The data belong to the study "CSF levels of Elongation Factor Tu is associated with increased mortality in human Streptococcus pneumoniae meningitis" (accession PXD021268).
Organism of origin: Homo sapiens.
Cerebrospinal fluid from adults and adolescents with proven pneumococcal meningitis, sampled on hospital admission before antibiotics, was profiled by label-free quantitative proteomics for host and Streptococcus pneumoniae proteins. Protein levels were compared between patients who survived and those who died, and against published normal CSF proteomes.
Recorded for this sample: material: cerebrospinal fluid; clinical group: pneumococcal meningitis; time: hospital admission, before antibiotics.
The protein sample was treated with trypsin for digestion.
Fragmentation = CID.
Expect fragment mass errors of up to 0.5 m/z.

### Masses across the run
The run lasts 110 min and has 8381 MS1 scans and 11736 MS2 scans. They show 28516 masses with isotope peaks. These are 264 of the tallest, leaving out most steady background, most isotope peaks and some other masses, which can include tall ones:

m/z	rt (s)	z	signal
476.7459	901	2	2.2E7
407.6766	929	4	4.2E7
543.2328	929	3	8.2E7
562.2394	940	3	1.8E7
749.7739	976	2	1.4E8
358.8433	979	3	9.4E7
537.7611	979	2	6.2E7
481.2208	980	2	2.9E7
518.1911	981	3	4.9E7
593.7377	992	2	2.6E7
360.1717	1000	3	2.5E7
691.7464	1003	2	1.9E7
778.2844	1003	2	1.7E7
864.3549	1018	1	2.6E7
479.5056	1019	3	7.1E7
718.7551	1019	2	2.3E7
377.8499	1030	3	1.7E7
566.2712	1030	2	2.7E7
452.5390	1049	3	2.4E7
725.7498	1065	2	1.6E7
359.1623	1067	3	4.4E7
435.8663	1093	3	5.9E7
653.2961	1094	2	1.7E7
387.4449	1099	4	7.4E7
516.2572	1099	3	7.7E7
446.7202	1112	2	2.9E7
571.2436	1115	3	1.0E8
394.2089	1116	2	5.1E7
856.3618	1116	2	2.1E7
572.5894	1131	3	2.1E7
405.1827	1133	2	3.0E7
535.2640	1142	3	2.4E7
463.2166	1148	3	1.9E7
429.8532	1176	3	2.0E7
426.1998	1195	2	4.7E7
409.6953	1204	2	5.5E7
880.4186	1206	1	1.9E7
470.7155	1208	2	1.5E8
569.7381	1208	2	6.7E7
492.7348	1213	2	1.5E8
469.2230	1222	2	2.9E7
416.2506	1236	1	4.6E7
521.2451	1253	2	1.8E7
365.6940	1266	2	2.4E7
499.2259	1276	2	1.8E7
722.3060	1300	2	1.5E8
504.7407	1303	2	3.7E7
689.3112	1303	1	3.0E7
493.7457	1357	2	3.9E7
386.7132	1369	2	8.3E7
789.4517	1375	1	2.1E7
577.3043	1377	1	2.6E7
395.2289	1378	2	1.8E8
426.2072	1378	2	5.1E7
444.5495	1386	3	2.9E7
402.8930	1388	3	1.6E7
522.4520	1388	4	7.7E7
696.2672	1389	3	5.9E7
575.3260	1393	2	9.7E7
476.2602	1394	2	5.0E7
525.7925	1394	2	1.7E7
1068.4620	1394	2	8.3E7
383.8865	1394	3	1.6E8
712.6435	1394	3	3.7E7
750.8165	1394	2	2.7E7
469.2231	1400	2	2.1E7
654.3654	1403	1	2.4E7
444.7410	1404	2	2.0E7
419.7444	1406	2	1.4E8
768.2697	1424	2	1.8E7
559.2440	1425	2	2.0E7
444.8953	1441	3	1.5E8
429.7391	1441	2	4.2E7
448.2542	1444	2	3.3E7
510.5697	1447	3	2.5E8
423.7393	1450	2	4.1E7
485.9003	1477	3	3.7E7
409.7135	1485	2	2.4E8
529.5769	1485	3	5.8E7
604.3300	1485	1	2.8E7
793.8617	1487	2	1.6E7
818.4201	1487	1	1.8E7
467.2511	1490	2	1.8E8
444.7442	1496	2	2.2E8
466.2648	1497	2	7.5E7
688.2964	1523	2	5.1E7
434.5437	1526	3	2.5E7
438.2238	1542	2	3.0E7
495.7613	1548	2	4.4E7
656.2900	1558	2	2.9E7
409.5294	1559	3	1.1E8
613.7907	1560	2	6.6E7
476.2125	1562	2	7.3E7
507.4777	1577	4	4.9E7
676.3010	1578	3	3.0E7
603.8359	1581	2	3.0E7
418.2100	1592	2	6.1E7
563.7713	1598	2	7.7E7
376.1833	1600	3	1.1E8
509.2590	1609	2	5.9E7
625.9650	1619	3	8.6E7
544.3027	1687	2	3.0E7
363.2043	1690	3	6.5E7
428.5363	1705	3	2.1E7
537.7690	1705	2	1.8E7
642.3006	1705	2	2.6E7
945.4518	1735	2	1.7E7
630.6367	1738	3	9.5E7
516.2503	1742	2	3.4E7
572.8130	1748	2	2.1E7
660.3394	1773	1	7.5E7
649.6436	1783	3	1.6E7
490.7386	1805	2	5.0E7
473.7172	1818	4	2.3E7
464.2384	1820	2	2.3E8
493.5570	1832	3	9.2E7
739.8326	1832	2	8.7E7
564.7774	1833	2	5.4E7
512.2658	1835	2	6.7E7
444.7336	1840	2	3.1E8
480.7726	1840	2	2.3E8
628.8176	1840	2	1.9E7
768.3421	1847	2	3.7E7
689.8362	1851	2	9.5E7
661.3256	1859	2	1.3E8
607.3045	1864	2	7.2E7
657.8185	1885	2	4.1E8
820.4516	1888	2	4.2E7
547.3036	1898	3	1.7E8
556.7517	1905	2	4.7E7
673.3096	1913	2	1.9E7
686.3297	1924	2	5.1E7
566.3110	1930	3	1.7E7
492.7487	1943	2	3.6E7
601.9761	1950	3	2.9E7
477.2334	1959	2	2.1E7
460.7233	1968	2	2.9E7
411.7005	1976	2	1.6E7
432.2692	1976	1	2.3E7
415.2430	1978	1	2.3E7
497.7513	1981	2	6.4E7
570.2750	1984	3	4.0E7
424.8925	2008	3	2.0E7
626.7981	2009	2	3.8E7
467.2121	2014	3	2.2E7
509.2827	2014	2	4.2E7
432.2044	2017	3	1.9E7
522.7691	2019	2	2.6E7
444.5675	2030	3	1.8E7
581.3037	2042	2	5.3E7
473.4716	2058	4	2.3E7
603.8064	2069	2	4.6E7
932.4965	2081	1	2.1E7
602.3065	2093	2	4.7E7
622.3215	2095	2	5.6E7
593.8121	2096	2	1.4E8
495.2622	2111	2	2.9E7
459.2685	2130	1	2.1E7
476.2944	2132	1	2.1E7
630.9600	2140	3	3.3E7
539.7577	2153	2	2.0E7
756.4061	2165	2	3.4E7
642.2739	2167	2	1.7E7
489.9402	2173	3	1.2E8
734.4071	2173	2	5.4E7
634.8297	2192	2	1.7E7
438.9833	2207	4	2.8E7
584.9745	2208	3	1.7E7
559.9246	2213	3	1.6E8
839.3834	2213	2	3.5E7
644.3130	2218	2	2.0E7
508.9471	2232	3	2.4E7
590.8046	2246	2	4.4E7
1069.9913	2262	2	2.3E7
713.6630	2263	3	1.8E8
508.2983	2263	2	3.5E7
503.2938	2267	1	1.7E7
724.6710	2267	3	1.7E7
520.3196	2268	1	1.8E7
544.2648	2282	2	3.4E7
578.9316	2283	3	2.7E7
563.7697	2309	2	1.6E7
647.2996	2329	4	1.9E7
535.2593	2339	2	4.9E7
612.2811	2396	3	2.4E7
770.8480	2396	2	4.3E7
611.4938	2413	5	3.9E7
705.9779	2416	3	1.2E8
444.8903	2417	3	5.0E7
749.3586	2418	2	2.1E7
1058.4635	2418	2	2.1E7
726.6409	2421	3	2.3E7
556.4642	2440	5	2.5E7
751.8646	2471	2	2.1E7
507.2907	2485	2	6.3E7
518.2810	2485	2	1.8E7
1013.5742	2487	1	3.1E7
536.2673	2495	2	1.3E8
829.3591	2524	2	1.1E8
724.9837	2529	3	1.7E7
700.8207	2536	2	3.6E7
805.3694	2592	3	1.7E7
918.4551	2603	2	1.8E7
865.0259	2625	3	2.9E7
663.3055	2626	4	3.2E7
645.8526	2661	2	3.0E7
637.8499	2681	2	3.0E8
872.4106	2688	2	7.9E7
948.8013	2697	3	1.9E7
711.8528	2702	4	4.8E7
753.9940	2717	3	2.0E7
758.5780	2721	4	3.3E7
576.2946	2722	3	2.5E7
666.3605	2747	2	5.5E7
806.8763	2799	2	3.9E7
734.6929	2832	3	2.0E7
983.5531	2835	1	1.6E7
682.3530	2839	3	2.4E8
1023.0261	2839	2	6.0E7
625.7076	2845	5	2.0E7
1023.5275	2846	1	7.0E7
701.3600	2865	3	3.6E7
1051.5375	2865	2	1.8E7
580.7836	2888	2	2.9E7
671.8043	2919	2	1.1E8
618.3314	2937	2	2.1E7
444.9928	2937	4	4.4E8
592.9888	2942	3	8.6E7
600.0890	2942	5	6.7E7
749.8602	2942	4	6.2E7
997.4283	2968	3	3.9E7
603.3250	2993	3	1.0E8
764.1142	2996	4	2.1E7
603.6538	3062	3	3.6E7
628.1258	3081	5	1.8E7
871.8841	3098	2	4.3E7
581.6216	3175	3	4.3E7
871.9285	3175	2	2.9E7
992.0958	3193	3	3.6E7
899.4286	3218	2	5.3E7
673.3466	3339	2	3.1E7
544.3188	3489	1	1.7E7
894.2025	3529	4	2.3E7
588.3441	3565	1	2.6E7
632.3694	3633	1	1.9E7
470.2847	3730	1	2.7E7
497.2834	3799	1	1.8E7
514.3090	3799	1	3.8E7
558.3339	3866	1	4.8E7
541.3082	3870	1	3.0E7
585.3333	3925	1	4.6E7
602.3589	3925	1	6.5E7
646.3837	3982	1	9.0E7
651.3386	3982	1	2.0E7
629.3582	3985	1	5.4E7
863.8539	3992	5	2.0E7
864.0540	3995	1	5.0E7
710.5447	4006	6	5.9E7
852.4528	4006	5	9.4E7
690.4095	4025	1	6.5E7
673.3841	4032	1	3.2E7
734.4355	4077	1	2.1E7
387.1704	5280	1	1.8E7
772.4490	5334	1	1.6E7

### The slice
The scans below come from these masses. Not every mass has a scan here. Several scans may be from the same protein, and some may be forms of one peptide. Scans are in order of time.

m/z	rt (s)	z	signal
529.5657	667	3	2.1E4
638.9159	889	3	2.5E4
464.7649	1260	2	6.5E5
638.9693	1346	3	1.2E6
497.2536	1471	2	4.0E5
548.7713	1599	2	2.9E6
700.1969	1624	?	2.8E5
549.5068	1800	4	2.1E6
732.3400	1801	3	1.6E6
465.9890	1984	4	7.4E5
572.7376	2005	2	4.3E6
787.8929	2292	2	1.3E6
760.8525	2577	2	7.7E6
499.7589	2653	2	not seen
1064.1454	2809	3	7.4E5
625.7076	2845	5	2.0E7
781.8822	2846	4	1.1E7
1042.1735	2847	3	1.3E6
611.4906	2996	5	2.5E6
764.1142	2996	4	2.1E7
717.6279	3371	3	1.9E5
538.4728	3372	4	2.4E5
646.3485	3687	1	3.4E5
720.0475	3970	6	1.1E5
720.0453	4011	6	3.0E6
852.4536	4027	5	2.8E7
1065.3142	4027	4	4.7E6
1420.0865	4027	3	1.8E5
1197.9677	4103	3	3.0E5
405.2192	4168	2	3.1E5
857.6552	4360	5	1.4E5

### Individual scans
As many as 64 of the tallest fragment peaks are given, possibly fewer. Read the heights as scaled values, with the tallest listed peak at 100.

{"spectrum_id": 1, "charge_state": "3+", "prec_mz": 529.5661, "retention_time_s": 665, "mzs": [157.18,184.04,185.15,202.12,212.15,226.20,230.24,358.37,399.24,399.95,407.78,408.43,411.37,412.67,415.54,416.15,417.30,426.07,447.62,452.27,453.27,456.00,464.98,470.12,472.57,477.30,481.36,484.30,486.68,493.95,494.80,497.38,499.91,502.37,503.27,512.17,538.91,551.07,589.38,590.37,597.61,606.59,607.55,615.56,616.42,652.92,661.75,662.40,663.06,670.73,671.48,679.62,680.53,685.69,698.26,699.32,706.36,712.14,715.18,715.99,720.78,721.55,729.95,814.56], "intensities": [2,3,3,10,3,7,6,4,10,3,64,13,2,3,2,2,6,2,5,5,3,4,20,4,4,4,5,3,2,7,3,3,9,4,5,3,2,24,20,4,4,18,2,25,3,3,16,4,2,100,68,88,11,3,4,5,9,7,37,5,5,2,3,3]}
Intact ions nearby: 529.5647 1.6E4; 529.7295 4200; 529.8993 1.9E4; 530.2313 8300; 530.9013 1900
Call: [Carbamidomethyl]-TAQEGDHGSHVYTK
Match probability: 80%
Other possibilities: something else 20%
Assigned peaks:
464.98 y8^2+
551.07 y10^2+
615.56 y11^2+
679.62 y12^2+
715.18 y13^2+
670.73 b12^2+
212.15 b2-H2O
202.12 a2
606.59 y11-H2O^2+ or y11-NH3^2+
661.75 b12-NH3^2+ or b12-H2O^2+

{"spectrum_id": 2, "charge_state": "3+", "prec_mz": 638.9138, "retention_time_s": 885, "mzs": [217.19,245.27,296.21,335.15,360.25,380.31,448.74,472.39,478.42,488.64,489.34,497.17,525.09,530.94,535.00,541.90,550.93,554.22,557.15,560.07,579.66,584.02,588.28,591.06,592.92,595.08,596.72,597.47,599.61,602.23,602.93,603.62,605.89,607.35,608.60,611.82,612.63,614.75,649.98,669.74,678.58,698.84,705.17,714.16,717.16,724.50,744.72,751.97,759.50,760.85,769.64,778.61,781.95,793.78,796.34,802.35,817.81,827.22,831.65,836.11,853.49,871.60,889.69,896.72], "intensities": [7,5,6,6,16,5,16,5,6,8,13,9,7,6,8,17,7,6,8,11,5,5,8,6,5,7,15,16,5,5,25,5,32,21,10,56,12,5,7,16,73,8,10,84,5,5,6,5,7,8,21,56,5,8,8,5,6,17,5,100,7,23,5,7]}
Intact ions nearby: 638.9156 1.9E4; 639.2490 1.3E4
Call: [Delta:H(2)C(2)]-M[Oxidation]ADEAGSEADHEGTHSTK
Match probability: 90%
Other possibilities: none close
Assigned peaks:
335.15 y3
472.39 y4
759.50 y7
448.74 y8^2+
541.90 y10^2+
649.98 y12^2+
678.58 y13^2+
714.16 y14^2+
778.61 y15^2+
836.11 y16^2+
871.60 y17^2+
245.27 b2
360.25 b3
489.34 b4
560.07 b5
597.47 y11-H2O^2+
769.64 y15-H2O^2+
217.19 a2

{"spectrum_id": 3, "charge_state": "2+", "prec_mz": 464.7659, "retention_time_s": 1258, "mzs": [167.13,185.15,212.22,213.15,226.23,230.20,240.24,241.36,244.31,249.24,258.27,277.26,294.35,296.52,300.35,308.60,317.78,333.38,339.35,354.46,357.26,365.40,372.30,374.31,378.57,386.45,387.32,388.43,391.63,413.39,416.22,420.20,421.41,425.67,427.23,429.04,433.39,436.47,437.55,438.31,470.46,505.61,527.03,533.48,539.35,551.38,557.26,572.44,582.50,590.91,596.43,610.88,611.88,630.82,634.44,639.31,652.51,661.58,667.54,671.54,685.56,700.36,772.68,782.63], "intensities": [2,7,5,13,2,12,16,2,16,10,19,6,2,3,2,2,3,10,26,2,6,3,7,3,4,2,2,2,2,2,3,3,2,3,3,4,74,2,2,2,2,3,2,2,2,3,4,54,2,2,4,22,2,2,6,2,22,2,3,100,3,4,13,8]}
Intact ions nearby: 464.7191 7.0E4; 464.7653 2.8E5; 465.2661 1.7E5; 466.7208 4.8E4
Call: QDIKSIPK
Match probability: 50%
Other possibilities: DGAKPLSLK 25%; something else 25%
Another sequence also explains some of the peaks.
Assigned peaks for the first candidate:
244.31 y2 or b2
339.35 b3-H2O or y3-H2O
572.44 y5 or b5

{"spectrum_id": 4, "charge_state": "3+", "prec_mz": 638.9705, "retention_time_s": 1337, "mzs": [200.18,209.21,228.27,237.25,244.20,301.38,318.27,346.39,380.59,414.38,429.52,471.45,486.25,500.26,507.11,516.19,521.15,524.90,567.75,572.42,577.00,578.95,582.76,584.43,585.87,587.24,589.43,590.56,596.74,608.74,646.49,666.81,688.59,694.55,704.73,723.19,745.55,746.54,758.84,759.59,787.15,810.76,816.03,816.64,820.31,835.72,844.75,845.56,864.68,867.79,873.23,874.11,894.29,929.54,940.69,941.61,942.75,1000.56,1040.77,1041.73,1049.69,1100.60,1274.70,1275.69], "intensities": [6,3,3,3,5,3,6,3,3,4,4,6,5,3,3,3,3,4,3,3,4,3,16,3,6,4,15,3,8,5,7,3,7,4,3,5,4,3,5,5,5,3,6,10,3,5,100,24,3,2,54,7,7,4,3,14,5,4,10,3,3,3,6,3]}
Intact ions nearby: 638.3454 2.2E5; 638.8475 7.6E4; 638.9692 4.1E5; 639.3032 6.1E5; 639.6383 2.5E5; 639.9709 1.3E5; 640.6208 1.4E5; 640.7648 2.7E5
Call: [Carbamidomethyl]-AVGDKLPEC[Carbamidomethyl]EAVC[Carbamidomethyl]GKPK
Match probability: 30%
Other possibilities: AVGDKLPE[Carbamidomethyl]C[Carbamidomethyl]EAVC[Carbamidomethyl]GKPK 30%; AVGDKLPEC[Carbamidomethyl]E[Carbamidomethyl]AVC[Carbamidomethyl]GKPK 10%; something else 30%
The site of the modification is ambiguous.
Assigned peaks for the first candidate:
244.20 y2
429.52 y4
589.43 y5
688.59 y6
524.90 y9^2+
1274.70 y11
694.55 y12^2+
816.03 y14^2+
844.75 y15^2+
228.27 b2
578.95 b10^2+
572.42 y5-NH3
200.18 a2
590.56 y5 13C
1275.69 y11 13C

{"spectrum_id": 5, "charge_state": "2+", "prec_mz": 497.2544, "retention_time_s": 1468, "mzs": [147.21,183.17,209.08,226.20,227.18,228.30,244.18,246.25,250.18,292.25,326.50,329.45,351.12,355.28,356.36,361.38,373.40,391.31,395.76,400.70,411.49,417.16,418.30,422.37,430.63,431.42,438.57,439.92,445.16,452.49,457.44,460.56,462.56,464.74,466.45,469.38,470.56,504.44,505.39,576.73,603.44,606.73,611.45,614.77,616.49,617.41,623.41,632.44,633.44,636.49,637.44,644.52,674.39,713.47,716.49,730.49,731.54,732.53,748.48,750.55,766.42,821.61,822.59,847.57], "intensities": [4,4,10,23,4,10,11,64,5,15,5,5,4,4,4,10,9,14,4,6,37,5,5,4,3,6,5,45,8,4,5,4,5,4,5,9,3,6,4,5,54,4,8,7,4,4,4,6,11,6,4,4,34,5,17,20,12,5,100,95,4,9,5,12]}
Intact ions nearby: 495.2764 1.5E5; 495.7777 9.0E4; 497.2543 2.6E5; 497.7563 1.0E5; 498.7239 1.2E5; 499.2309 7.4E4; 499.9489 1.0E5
Call: DKFLEDVK
Match probability: 99%
Other possibilities: none close
Assigned peaks:
147.21 y1
246.25 y2
361.38 y3
603.44 y5
750.55 y6
439.92 y7^2+
244.18 b2
391.31 b3
504.44 b4
633.44 b5
748.48 b6
847.57 b7
228.30 y2-H2O
226.20 b2-H2O
373.40 b3-H2O
616.49 b5-NH3
730.49 b6-H2O
731.54 b6-H2O 13C

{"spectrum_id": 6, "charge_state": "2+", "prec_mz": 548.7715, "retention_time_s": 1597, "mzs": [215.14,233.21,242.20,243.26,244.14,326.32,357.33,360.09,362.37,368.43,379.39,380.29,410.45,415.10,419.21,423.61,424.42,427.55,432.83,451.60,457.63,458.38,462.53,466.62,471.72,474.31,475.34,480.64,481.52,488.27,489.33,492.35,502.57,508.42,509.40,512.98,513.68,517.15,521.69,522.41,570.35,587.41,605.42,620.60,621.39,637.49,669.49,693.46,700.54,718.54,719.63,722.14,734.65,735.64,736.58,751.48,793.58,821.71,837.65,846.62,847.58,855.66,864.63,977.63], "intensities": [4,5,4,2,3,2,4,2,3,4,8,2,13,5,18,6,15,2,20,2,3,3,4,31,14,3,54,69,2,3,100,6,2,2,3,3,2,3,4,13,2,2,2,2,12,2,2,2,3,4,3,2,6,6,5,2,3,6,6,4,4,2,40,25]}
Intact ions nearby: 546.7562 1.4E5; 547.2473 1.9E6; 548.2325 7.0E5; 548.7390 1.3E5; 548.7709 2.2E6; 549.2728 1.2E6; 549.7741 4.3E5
Call: LQHLENELT
Match probability: 99%
Other possibilities: none close
Assigned peaks:
233.21 y2
605.42 y5
242.20 b2
379.39 b3
621.39 b5
864.63 b7
432.83 b7^2+
977.63 b8
489.33 b8^2+
458.38 y4-H2O
587.41 y5-H2O
700.54 y6-H2O
837.65 y7-H2O
474.31 b4-H2O
475.34 b4-NH3
846.62 b7-H2O
380.29 b3 13C

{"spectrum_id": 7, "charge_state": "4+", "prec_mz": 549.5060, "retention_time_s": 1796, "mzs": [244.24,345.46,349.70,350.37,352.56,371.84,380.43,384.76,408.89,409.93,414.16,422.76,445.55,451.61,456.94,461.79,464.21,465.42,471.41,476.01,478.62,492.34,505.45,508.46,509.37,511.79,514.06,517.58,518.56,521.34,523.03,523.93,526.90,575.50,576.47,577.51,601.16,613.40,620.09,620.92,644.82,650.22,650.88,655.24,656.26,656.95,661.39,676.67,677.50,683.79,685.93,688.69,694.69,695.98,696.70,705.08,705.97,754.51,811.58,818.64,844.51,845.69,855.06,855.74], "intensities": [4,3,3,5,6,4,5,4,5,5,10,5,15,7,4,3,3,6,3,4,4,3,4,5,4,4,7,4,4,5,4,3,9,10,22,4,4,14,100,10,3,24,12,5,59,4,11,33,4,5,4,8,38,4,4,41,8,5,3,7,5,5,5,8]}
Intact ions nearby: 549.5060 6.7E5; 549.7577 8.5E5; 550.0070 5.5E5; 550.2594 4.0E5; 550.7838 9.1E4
Call: NDEKNWGLSVYADKPETTK
Match probability: 99%
Other possibilities: none close
Assigned peaks:
575.50 y5
526.90 y9^2+
576.47 y10^2+
620.09 y11^2+
676.67 y12^2+
705.08 y13^2+
613.40 y16^3+
656.26 y17^3+
694.69 y18^3+
601.16 b5
445.55 y8^2+ or y12-H2O^3+
650.22 b17^3+ or y17-H2O^3+

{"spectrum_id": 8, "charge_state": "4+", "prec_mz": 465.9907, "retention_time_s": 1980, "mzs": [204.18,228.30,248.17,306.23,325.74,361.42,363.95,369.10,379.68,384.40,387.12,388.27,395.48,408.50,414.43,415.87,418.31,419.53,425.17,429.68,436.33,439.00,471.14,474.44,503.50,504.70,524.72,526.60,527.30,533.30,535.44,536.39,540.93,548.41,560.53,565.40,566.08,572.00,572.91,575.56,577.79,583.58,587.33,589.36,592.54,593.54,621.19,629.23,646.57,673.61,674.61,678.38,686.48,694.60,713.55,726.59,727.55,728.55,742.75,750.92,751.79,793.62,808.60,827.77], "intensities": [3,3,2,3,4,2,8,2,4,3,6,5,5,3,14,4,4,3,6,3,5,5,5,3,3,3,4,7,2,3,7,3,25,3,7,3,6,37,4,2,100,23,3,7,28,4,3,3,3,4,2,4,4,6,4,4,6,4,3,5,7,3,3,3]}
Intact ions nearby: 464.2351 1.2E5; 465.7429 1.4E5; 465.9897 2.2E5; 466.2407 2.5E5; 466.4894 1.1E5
Call: [Carbamidomethyl]-LQHLENELTHDIITK
Match probability: 60%
Other possibilities: LQH[Carbamidomethyl]LENELTHDIITK 30%; something else 10%
The site of the modification is ambiguous.
Assigned peaks for the first candidate:
248.17 y2
361.42 y3
474.44 y4
589.36 y5
726.59 y6
414.43 y7^2+
592.54 y10^2+
436.33 b3
678.38 b5
583.58 y10-H2O^2+

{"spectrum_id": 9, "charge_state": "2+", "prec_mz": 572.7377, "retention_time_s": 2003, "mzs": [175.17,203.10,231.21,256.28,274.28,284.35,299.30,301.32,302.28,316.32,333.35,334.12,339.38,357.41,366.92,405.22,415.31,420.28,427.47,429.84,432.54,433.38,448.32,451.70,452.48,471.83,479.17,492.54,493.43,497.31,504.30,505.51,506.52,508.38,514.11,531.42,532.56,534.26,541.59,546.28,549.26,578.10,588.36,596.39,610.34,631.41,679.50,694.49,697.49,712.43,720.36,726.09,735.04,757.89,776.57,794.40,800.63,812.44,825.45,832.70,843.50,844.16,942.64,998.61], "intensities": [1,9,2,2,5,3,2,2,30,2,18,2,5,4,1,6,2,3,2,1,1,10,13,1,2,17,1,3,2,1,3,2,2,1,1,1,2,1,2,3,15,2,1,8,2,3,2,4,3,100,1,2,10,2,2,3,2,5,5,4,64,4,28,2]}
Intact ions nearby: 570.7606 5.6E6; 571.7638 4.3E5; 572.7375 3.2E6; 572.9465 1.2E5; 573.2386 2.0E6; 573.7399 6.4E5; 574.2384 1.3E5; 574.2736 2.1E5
Call: SDVMYTDWK
Match probability: 99%
Other possibilities: none close
Assigned peaks:
333.35 y2
448.32 y3
549.26 y4
712.43 y5
843.50 y6
942.64 y7
471.83 y7^2+
203.10 b2
302.28 b3
433.38 b4
596.39 b5
697.49 b6
812.44 b7
998.61 b8
316.32 y2-NH3
694.49 y5-H2O
825.45 y6-H2O
284.35 b3-H2O
679.50 b6-H2O
794.40 b7-H2O
274.28 a3
405.22 a4

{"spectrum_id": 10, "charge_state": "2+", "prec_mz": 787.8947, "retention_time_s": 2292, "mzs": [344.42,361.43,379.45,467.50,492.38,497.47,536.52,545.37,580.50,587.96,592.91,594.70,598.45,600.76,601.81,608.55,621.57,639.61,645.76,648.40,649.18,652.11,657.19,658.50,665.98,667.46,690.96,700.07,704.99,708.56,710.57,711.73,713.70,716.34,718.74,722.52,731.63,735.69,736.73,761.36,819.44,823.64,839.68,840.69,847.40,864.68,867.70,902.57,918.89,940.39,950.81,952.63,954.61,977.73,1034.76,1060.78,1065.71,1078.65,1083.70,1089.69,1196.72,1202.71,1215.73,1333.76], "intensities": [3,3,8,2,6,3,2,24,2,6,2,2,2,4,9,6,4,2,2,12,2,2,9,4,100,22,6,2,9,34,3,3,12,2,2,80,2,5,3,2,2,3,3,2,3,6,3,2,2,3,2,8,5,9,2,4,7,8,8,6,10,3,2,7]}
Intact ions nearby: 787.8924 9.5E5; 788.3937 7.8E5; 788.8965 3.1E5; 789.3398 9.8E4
Against scan 6, this peptide measures about 478.25 Da heavier. The peaks in common include that scan's b3, b5, b7 and b8. Shifted by that mass: that scan's y5 to 1083.70 (y9 here).
Call: LQHLENELTHDII
Match probability: 99%
Other possibilities: none close
Assigned peaks:
497.47 y4
598.45 y5
954.61 y8
1083.70 y9
1196.72 y10
1333.76 y11
667.46 y11^2+
731.63 y12^2+
379.45 b3
492.38 b4
621.57 b5
735.69 b6
864.68 b7
977.73 b8
1078.65 b9
1215.73 b10
665.98 b11^2+
580.50 y5-H2O
1065.71 y9-H2O
361.43 b3-H2O
847.40 b7-NH3
1060.78 b9-H2O
657.19 b11-H2O^2+
713.70 b12-H2O^2+
722.52 b12^2+ or y12-H2O^2+
736.73 b6 13C

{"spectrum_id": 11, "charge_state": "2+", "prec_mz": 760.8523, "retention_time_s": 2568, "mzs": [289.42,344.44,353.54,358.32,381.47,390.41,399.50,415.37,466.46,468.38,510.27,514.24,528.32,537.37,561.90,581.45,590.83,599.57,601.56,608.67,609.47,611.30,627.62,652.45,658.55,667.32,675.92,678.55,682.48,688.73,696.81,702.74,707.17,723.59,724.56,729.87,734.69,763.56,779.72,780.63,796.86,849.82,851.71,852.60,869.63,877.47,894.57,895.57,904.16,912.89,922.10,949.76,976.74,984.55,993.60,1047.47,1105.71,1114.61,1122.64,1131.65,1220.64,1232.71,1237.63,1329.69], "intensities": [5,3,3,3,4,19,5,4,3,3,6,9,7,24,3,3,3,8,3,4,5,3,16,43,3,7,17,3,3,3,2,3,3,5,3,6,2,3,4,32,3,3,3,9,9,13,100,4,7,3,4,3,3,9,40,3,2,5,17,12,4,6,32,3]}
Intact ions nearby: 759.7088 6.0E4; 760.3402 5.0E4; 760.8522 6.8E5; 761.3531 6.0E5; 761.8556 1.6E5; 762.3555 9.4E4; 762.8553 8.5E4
Call: GLIDEVNQDFTNR
Match probability: 99%
Other possibilities: none close
Assigned peaks:
289.42 y2
390.41 y3
537.37 y4
652.45 y5
780.63 y6
894.57 y7
993.60 y8
1122.64 y9
561.90 y9^2+
1237.63 y10
675.92 y11^2+
528.32 b5
627.62 b6
869.63 b8
984.55 b9
1131.65 b10
1232.71 b11
877.47 y7-NH3
1105.71 y9-NH3
1220.64 y10-NH3
381.47 b4-H2O
609.47 b6-H2O
852.60 b8-NH3
1114.61 b10-NH3
1329.69 b12-NH3
895.57 y7 13C

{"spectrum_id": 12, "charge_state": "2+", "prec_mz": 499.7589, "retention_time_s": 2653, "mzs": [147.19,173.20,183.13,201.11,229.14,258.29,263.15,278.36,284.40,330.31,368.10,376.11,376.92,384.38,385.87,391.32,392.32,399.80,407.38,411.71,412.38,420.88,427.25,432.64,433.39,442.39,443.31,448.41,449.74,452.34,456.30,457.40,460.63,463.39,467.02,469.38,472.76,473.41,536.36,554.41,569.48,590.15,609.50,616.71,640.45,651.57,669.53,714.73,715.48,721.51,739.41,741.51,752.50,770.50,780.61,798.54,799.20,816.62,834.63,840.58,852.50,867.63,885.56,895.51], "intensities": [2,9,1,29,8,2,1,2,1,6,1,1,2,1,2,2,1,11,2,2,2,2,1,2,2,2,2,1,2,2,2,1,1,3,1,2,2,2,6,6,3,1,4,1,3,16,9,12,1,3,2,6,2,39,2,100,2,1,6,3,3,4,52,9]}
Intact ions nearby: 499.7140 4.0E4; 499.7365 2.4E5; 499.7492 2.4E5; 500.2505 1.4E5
Call: LSD[Carbamidomethyl]LTQHK
Match probability: 25%
Other possibilities: LSDLTQH[Carbamidomethyl]K 10%; something else 65%
The site of the modification is ambiguous.
Assigned peaks for the first candidate:
147.19 y1
798.54 y6
399.80 y6^2+
885.56 y7
201.11 b2
852.50 b7
609.50 y5-NH3
867.63 y7-H2O
569.48 b5-H2O
834.63 b7-H2O
173.20 a2

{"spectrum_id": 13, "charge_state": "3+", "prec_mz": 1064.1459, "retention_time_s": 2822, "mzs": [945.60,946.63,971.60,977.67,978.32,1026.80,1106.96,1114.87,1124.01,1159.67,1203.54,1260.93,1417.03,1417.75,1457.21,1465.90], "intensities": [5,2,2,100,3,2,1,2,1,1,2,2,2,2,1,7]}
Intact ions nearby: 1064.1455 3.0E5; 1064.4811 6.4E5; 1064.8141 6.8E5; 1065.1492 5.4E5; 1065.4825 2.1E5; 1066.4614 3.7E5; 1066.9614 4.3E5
Call: unassigned

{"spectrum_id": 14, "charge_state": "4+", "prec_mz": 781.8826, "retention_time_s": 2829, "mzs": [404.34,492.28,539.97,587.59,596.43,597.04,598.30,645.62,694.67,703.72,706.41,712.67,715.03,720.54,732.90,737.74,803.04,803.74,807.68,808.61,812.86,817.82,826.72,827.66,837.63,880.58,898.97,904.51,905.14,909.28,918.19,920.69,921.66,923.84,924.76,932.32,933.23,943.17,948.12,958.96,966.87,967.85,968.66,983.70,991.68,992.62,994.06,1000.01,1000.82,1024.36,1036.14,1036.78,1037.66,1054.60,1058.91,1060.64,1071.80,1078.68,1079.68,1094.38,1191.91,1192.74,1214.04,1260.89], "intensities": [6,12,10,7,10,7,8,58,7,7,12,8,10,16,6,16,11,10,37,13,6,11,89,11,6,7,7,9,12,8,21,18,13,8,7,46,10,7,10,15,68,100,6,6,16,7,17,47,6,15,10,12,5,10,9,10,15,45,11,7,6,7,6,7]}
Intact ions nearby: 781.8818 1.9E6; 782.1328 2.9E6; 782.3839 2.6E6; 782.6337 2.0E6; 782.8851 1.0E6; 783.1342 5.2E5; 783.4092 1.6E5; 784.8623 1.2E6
Call: KVADALTNAVAHVDDMPNALSALSDLHAHK
Match probability: 99%
Other possibilities: none close
Assigned peaks:
720.54 y6
807.68 y7
404.34 y7^2+
920.69 y8
991.68 y9
1078.68 y10
539.97 y10^2+
737.74 y14^2+
803.04 y15^2+
918.19 y17^2+
1036.14 y19^2+
1071.80 y20^2+
715.03 y20^3+
983.70 b10
1054.60 b11
703.72 b14^2+
826.72 b16^2+
932.32 b18^2+
1024.36 b20^2+
1260.89 b25^2+
948.12 b28^3+
1060.64 y10-H2O
1058.91 b21-H2O^2+
492.28 y4 or b10^2+
596.43 b12^2+ or y11^2+
645.62 y18^3+ or b19^3+
967.85 y18^2+ or b19^2+
808.61 y7 13C
921.66 y8 13C
992.62 y9 13C
1079.68 y10 13C

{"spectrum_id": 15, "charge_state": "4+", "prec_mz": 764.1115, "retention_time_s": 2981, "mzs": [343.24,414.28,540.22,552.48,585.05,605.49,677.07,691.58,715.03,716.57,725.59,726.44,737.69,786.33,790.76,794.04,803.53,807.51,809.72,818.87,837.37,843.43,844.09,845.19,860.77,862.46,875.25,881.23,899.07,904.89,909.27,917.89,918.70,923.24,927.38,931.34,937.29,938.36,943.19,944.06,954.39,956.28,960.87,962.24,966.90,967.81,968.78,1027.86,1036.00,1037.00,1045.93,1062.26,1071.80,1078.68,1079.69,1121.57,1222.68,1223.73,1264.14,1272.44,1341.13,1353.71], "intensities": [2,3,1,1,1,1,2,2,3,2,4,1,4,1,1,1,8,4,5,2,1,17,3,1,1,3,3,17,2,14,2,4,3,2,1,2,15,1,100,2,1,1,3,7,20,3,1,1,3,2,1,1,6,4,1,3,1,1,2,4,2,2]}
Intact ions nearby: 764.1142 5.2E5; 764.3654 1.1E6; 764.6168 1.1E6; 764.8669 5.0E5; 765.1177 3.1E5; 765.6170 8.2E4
Relative to scan 14, this peptide measures about 71.08 Da lighter. Recurring here: scan 14's y7, y10, y14^2+, y17^2+, y19^2+, y20^2+ and y20^3+.
Call: [Carbamidomethyl]-VADALTNAVAHVDDMPNALSALSDLHAHK
Match probability: 60%
Other possibilities: VAD[Carbamidomethyl]ALTNAVAHVDDMPNALSALSDLHAHK 10%; something else 30%
The site of the modification is ambiguous.
Assigned peaks for the first candidate:
807.51 y7
1078.68 y10
737.69 y14^2+
917.89 y17^2+
1036.00 y19^2+
1071.80 y20^2+
715.03 y20^3+
809.72 y23^3+
843.43 y24^3+
881.23 y25^3+
904.89 y26^3+
943.19 y27^3+
966.90 y28^3+
414.28 b4
937.29 y27-H2O^3+ or y27-NH3^3+
1079.69 y10 13C

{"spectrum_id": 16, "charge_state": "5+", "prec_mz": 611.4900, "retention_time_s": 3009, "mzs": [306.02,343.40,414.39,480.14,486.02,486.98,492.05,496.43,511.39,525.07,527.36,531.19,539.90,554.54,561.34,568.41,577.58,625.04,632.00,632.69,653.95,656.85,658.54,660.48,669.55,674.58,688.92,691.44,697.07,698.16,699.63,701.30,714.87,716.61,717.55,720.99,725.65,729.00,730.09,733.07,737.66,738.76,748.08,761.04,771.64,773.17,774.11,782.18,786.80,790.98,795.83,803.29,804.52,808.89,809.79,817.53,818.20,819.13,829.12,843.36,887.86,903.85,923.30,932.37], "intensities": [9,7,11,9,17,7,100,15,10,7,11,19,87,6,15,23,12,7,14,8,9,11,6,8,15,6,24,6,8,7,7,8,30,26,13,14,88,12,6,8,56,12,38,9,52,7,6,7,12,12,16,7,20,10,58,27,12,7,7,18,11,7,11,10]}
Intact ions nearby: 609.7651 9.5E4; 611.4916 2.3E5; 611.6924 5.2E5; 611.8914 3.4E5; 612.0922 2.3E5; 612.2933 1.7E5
Call: [Carbamidomethyl]-VADALTNAVAHVDDMPNALSALSDLHAHK
Match probability: 35%
Other possibilities: VAD[Carbamidomethyl]ALTNAVAHVDDMPNALSALSDLHAHK 15%; VADALTNAVAH[Carbamidomethyl]VDDMPNALSALSDLHAHK 15%; something else 35%
The site of the modification is ambiguous.
Assigned peaks for the first candidate:
496.43 y9^2+
539.90 y10^2+
632.00 y12^2+
688.92 y13^2+
737.66 y14^2+
714.87 y20^3+
748.08 y21^3+
771.64 y22^3+
809.79 y23^3+
843.36 y24^3+
414.39 b4
527.36 b5
725.65 b14^2+
790.98 b15^2+
932.37 b18^2+
492.05 y4 or y14^3+

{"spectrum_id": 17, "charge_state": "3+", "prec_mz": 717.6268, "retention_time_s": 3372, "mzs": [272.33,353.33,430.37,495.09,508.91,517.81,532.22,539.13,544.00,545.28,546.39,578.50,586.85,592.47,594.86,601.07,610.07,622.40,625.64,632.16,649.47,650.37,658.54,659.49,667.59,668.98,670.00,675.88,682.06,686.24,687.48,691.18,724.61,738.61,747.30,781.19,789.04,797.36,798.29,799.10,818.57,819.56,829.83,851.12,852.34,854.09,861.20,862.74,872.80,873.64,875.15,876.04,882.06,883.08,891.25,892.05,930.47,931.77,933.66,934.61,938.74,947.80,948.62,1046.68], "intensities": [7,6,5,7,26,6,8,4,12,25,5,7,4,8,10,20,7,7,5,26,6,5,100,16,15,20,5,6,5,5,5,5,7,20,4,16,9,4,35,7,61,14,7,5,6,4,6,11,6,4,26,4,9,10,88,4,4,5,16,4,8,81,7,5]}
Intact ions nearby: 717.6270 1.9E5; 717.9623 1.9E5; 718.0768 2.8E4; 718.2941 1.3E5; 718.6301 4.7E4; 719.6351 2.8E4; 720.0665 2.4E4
Call: EQLGEFYEALDC[Carbamidomethyl]LC[Carbamidomethyl]IPR plus a calcium ion in place of two protons (+37.947 Da), site not determined
Match probability: 90%
Other possibilities: none close
Assigned peaks:
272.33 y2
545.28 y4
658.54 y5
818.57 y6
933.66 y7
1046.68 y8
724.61 y11^2+
798.29 y12^2+
862.74 y13^2+
891.25 y14^2+
947.80 y15^2+
610.07 b10^2+
667.59 b11^2+
789.04 y12-H2O^2+
882.06 y14-H2O^2+
353.33 b3-H2O
687.48 b6-NH3
508.91 b8-H2O^2+
601.07 b10-H2O^2+
738.61 b12-H2O^2+
875.15 b14-H2O^2+
546.39 y4 13C
659.49 y5 13C
819.56 y6 13C
934.61 y7 13C

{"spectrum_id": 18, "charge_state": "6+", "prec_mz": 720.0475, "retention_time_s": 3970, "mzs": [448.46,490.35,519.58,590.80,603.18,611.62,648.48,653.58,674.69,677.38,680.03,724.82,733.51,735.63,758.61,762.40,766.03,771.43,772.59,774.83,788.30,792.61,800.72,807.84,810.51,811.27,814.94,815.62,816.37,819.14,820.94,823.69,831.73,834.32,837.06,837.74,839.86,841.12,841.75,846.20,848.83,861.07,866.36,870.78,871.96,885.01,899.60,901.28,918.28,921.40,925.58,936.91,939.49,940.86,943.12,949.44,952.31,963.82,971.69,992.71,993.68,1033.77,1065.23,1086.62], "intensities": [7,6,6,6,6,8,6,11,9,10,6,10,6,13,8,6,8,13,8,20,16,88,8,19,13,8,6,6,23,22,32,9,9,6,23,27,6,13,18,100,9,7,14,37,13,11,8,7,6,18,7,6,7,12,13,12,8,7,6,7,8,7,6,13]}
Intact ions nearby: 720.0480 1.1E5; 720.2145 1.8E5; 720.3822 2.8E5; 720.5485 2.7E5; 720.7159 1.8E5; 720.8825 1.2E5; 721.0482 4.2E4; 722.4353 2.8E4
Call: none found

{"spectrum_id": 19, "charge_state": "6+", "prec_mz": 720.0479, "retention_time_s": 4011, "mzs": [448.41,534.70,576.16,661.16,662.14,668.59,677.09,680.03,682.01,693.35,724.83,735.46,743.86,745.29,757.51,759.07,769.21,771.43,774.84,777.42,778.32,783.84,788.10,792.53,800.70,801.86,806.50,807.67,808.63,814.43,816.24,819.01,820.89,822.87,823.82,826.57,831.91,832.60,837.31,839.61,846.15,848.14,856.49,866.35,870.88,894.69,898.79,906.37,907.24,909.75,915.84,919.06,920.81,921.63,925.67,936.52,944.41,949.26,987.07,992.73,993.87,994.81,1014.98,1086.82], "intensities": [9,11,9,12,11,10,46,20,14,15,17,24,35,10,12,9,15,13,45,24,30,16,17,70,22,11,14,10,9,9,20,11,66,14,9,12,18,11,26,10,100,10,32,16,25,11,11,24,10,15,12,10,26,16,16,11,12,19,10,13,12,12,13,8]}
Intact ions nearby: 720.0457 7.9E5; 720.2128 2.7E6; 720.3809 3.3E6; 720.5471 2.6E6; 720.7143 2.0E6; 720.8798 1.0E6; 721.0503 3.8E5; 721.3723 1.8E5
Call: unassigned

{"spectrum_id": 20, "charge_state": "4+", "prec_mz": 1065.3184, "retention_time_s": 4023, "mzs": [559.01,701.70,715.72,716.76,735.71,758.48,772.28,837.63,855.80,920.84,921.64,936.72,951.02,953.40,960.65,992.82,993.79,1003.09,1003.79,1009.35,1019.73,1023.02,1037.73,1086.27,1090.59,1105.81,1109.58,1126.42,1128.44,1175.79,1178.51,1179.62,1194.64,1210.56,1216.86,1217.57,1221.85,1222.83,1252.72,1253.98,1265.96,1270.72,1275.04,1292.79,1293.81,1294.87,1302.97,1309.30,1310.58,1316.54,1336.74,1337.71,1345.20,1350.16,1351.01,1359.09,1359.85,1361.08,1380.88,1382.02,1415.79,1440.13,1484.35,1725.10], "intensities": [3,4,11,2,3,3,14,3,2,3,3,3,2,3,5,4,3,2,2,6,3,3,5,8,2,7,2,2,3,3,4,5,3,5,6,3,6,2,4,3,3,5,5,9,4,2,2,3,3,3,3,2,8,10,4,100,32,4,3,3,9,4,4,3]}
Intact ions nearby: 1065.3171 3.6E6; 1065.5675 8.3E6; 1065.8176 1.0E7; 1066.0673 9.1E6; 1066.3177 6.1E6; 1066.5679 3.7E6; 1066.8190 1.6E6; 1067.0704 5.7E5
Call: LLSHC[Carbamidomethyl]LLVTLAAHLPAEFTPAVHASLDKFLASVSTVLTSK
Match probability: 90%
Other possibilities: none close
Assigned peaks:
921.64 y9
992.82 y10
1105.81 y11
1380.88 y13
1086.27 y21^2+
1359.09 y26^2+
837.63 b7
936.72 b8
1221.85 b11
1292.79 b12
715.72 b13^2+
772.28 b14^2+
1019.73 b9-H2O
1350.16 y26-H2O^2+ or y26-NH3^2+
993.79 y10 13C
1222.83 b11 13C
1293.81 b12 13C
1382.02 y13 13C

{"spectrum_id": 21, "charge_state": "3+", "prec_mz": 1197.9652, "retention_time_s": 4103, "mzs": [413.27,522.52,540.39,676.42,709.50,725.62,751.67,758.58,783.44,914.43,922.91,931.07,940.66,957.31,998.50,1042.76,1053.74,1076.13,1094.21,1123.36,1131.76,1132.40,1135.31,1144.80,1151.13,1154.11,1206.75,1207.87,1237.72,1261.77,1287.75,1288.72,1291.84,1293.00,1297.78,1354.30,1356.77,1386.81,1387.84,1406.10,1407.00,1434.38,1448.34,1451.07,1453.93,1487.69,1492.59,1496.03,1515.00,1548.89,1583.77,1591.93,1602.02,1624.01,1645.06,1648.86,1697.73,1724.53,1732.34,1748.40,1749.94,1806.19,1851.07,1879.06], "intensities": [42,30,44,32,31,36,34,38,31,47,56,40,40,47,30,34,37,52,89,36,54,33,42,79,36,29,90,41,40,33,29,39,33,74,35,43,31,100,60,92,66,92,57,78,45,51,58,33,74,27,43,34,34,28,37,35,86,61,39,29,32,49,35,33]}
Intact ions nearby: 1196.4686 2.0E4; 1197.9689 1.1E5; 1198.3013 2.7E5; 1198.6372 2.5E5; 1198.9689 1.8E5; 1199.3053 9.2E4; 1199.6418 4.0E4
Call: AKPALEDLRQGLLPVLESFKVSFLSALEEYTK
Match probability: 90%
Other possibilities: none close
Assigned peaks:
540.39 y4
940.66 y8
1053.74 y9
1287.75 y11
1386.81 y12
1515.00 y13
1094.21 y19^2+
1434.38 y25^2+
1648.86 y29^2+
725.62 b7
1293.00 b12
1602.02 b15
922.91 b17^2+
1406.10 b26^2+ or b13
1387.84 y12 13C

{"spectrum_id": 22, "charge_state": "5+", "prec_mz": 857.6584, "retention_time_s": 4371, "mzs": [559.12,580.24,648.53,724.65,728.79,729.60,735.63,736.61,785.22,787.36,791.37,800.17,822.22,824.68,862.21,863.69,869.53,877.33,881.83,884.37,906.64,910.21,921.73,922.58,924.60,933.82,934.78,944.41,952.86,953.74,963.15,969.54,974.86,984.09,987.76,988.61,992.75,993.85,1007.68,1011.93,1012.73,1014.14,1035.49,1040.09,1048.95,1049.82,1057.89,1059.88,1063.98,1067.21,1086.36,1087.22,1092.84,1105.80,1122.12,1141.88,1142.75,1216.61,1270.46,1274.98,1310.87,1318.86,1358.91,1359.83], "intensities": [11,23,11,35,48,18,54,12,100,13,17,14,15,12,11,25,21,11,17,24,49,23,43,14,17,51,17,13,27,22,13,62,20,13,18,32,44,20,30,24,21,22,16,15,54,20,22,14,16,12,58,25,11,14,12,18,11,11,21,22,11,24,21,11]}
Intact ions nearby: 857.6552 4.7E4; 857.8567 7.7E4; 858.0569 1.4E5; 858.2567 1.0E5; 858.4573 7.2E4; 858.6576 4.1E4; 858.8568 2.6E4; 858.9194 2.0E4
Call: [Delta:H(2)C(2)]-LLSHC[Carbamidomethyl]LLVTLAAHLPAEFTPAVHASLDKFLASVSTVLTSK
Match probability: 45%
Other possibilities: something else 55%
Assigned peaks:
648.53 y6
735.63 y7
921.73 y9
992.75 y10
1105.80 y11
884.37 y17^2+
952.86 y18^2+
1086.36 y21^2+
724.65 y21^3+
1274.98 y24^2+
1358.91 y26^2+
906.64 y26^3+
863.69 b7
1318.86 b12
728.79 b13^2+
785.22 b14^2+
933.82 b17^2+
1057.89 b19^2+
1141.88 b21^2+
736.61 y7 13C
922.58 y9 13C
993.85 y10 13C

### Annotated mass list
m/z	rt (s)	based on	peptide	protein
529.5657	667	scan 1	[Carbamidomethyl]-TAQEGDHGSHVYTK (uncertain)	A2M, if the peptide is right
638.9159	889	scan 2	[Delta:H(2)C(2)]-M[Oxidation]ADEAGSEADHEGTHSTK	FGA
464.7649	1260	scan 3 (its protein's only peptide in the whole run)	QDIKSIPK (only a guess)	TCF20, if the peptide is right (rests on one peptide)
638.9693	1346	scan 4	[Carbamidomethyl]-AVGDKLPEC[Carbamidomethyl]EAVC[Carbamidomethyl]GKPK (only a guess)	HP (or a close relative), if the peptide is right
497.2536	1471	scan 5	DKFLEDVK	SERPINA1
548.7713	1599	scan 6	LQHLENELT	SERPINA1
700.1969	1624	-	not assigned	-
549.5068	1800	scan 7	NDEKNWGLSVYADKPETTK	ORM1
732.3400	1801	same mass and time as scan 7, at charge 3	NDEKNWGLSVYADKPETTK	ORM1
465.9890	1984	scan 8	[Carbamidomethyl]-LQHLENELTHDIITK (site uncertain)	SERPINA1
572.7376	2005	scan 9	SDVMYTDWK	ORM2
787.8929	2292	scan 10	LQHLENELTHDII	SERPINA1
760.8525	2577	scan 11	GLIDEVNQDFTNR	FGA
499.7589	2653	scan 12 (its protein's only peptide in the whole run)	LSD[Carbamidomethyl]LTQHK (only a guess)	ZNF840P, if the peptide is right (rests on one peptide)
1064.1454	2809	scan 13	not assigned	-
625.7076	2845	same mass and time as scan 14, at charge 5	KVADALTNAVAHVDDMPNALSALSDLHAHK	HBA1 (or a close relative)
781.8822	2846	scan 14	KVADALTNAVAHVDDMPNALSALSDLHAHK	HBA1 (or a close relative)
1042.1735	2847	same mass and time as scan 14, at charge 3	KVADALTNAVAHVDDMPNALSALSDLHAHK	HBA1 (or a close relative)
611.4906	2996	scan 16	[Carbamidomethyl]-VADALTNAVAHVDDMPNALSALSDLHAHK (only a guess)	HBA1 (or a close relative), if the peptide is right
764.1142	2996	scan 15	[Carbamidomethyl]-VADALTNAVAHVDDMPNALSALSDLHAHK (uncertain)	HBA1 (or a close relative), if the peptide is right
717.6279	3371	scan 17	EQLGEFYEALDC[Carbamidomethyl]LC[Carbamidomethyl]IPR with a calcium ion in place of two protons (+37.947 Da) (unlocalised)	ORM2
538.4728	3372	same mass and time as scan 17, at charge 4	EQLGEFYEALDC[Carbamidomethyl]LC[Carbamidomethyl]IPR + a calcium ion in place of two protons (+37.947 Da) (site open)	ORM2
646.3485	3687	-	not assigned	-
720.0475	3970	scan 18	not assigned	-
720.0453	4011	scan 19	not assigned	-
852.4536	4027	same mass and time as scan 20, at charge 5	LLSHC[Carbamidomethyl]LLVTLAAHLPAEFTPAVHASLDKFLASVSTVLTSK	HBA1 (or a close relative)
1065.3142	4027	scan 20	LLSHC[Carbamidomethyl]LLVTLAAHLPAEFTPAVHASLDKFLASVSTVLTSK	HBA1 (or a close relative)
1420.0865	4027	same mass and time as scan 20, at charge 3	LLSHC[Carbamidomethyl]LLVTLAAHLPAEFTPAVHASLDKFLASVSTVLTSK	HBA1 (or a close relative)
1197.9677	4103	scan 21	AKPALEDLRQGLLPVLESFKVSFLSALEEYTK	APOA1
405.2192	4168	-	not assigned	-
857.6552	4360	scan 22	[Delta:H(2)C(2)]-LLSHC[Carbamidomethyl]LLVTLAAHLPAEFTPAVHASLDKFLASVSTVLTSK (only a guess)	HBA1 (or a close relative), if the peptide is right

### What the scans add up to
- Scans 2 and 11: 2 peptides of Fibrinogen alpha chain (FGA, P02671). These scans cover residues 72-84 and 603-620 of its 866 residues.
- Scans 5, 6, 8 and 10: 4 peptides of Alpha-1-antitrypsin (SERPINA1, P01009). These scans cover residues 152-159 and 284-298 of its 418 residues.
- Scans 9 and 17: 2 peptides of Alpha-1-acid glycoprotein 2 (ORM2, P19652). These scans cover residues 154-179 of its 201 residues.
- Scans 14 and 20: 2 peptides of Hemoglobin subunit alpha (HBA1, P69905). These scans cover residues 62-91 and 101-140 of its 142 residues. Scans 15, 16 and 22 may belong here too.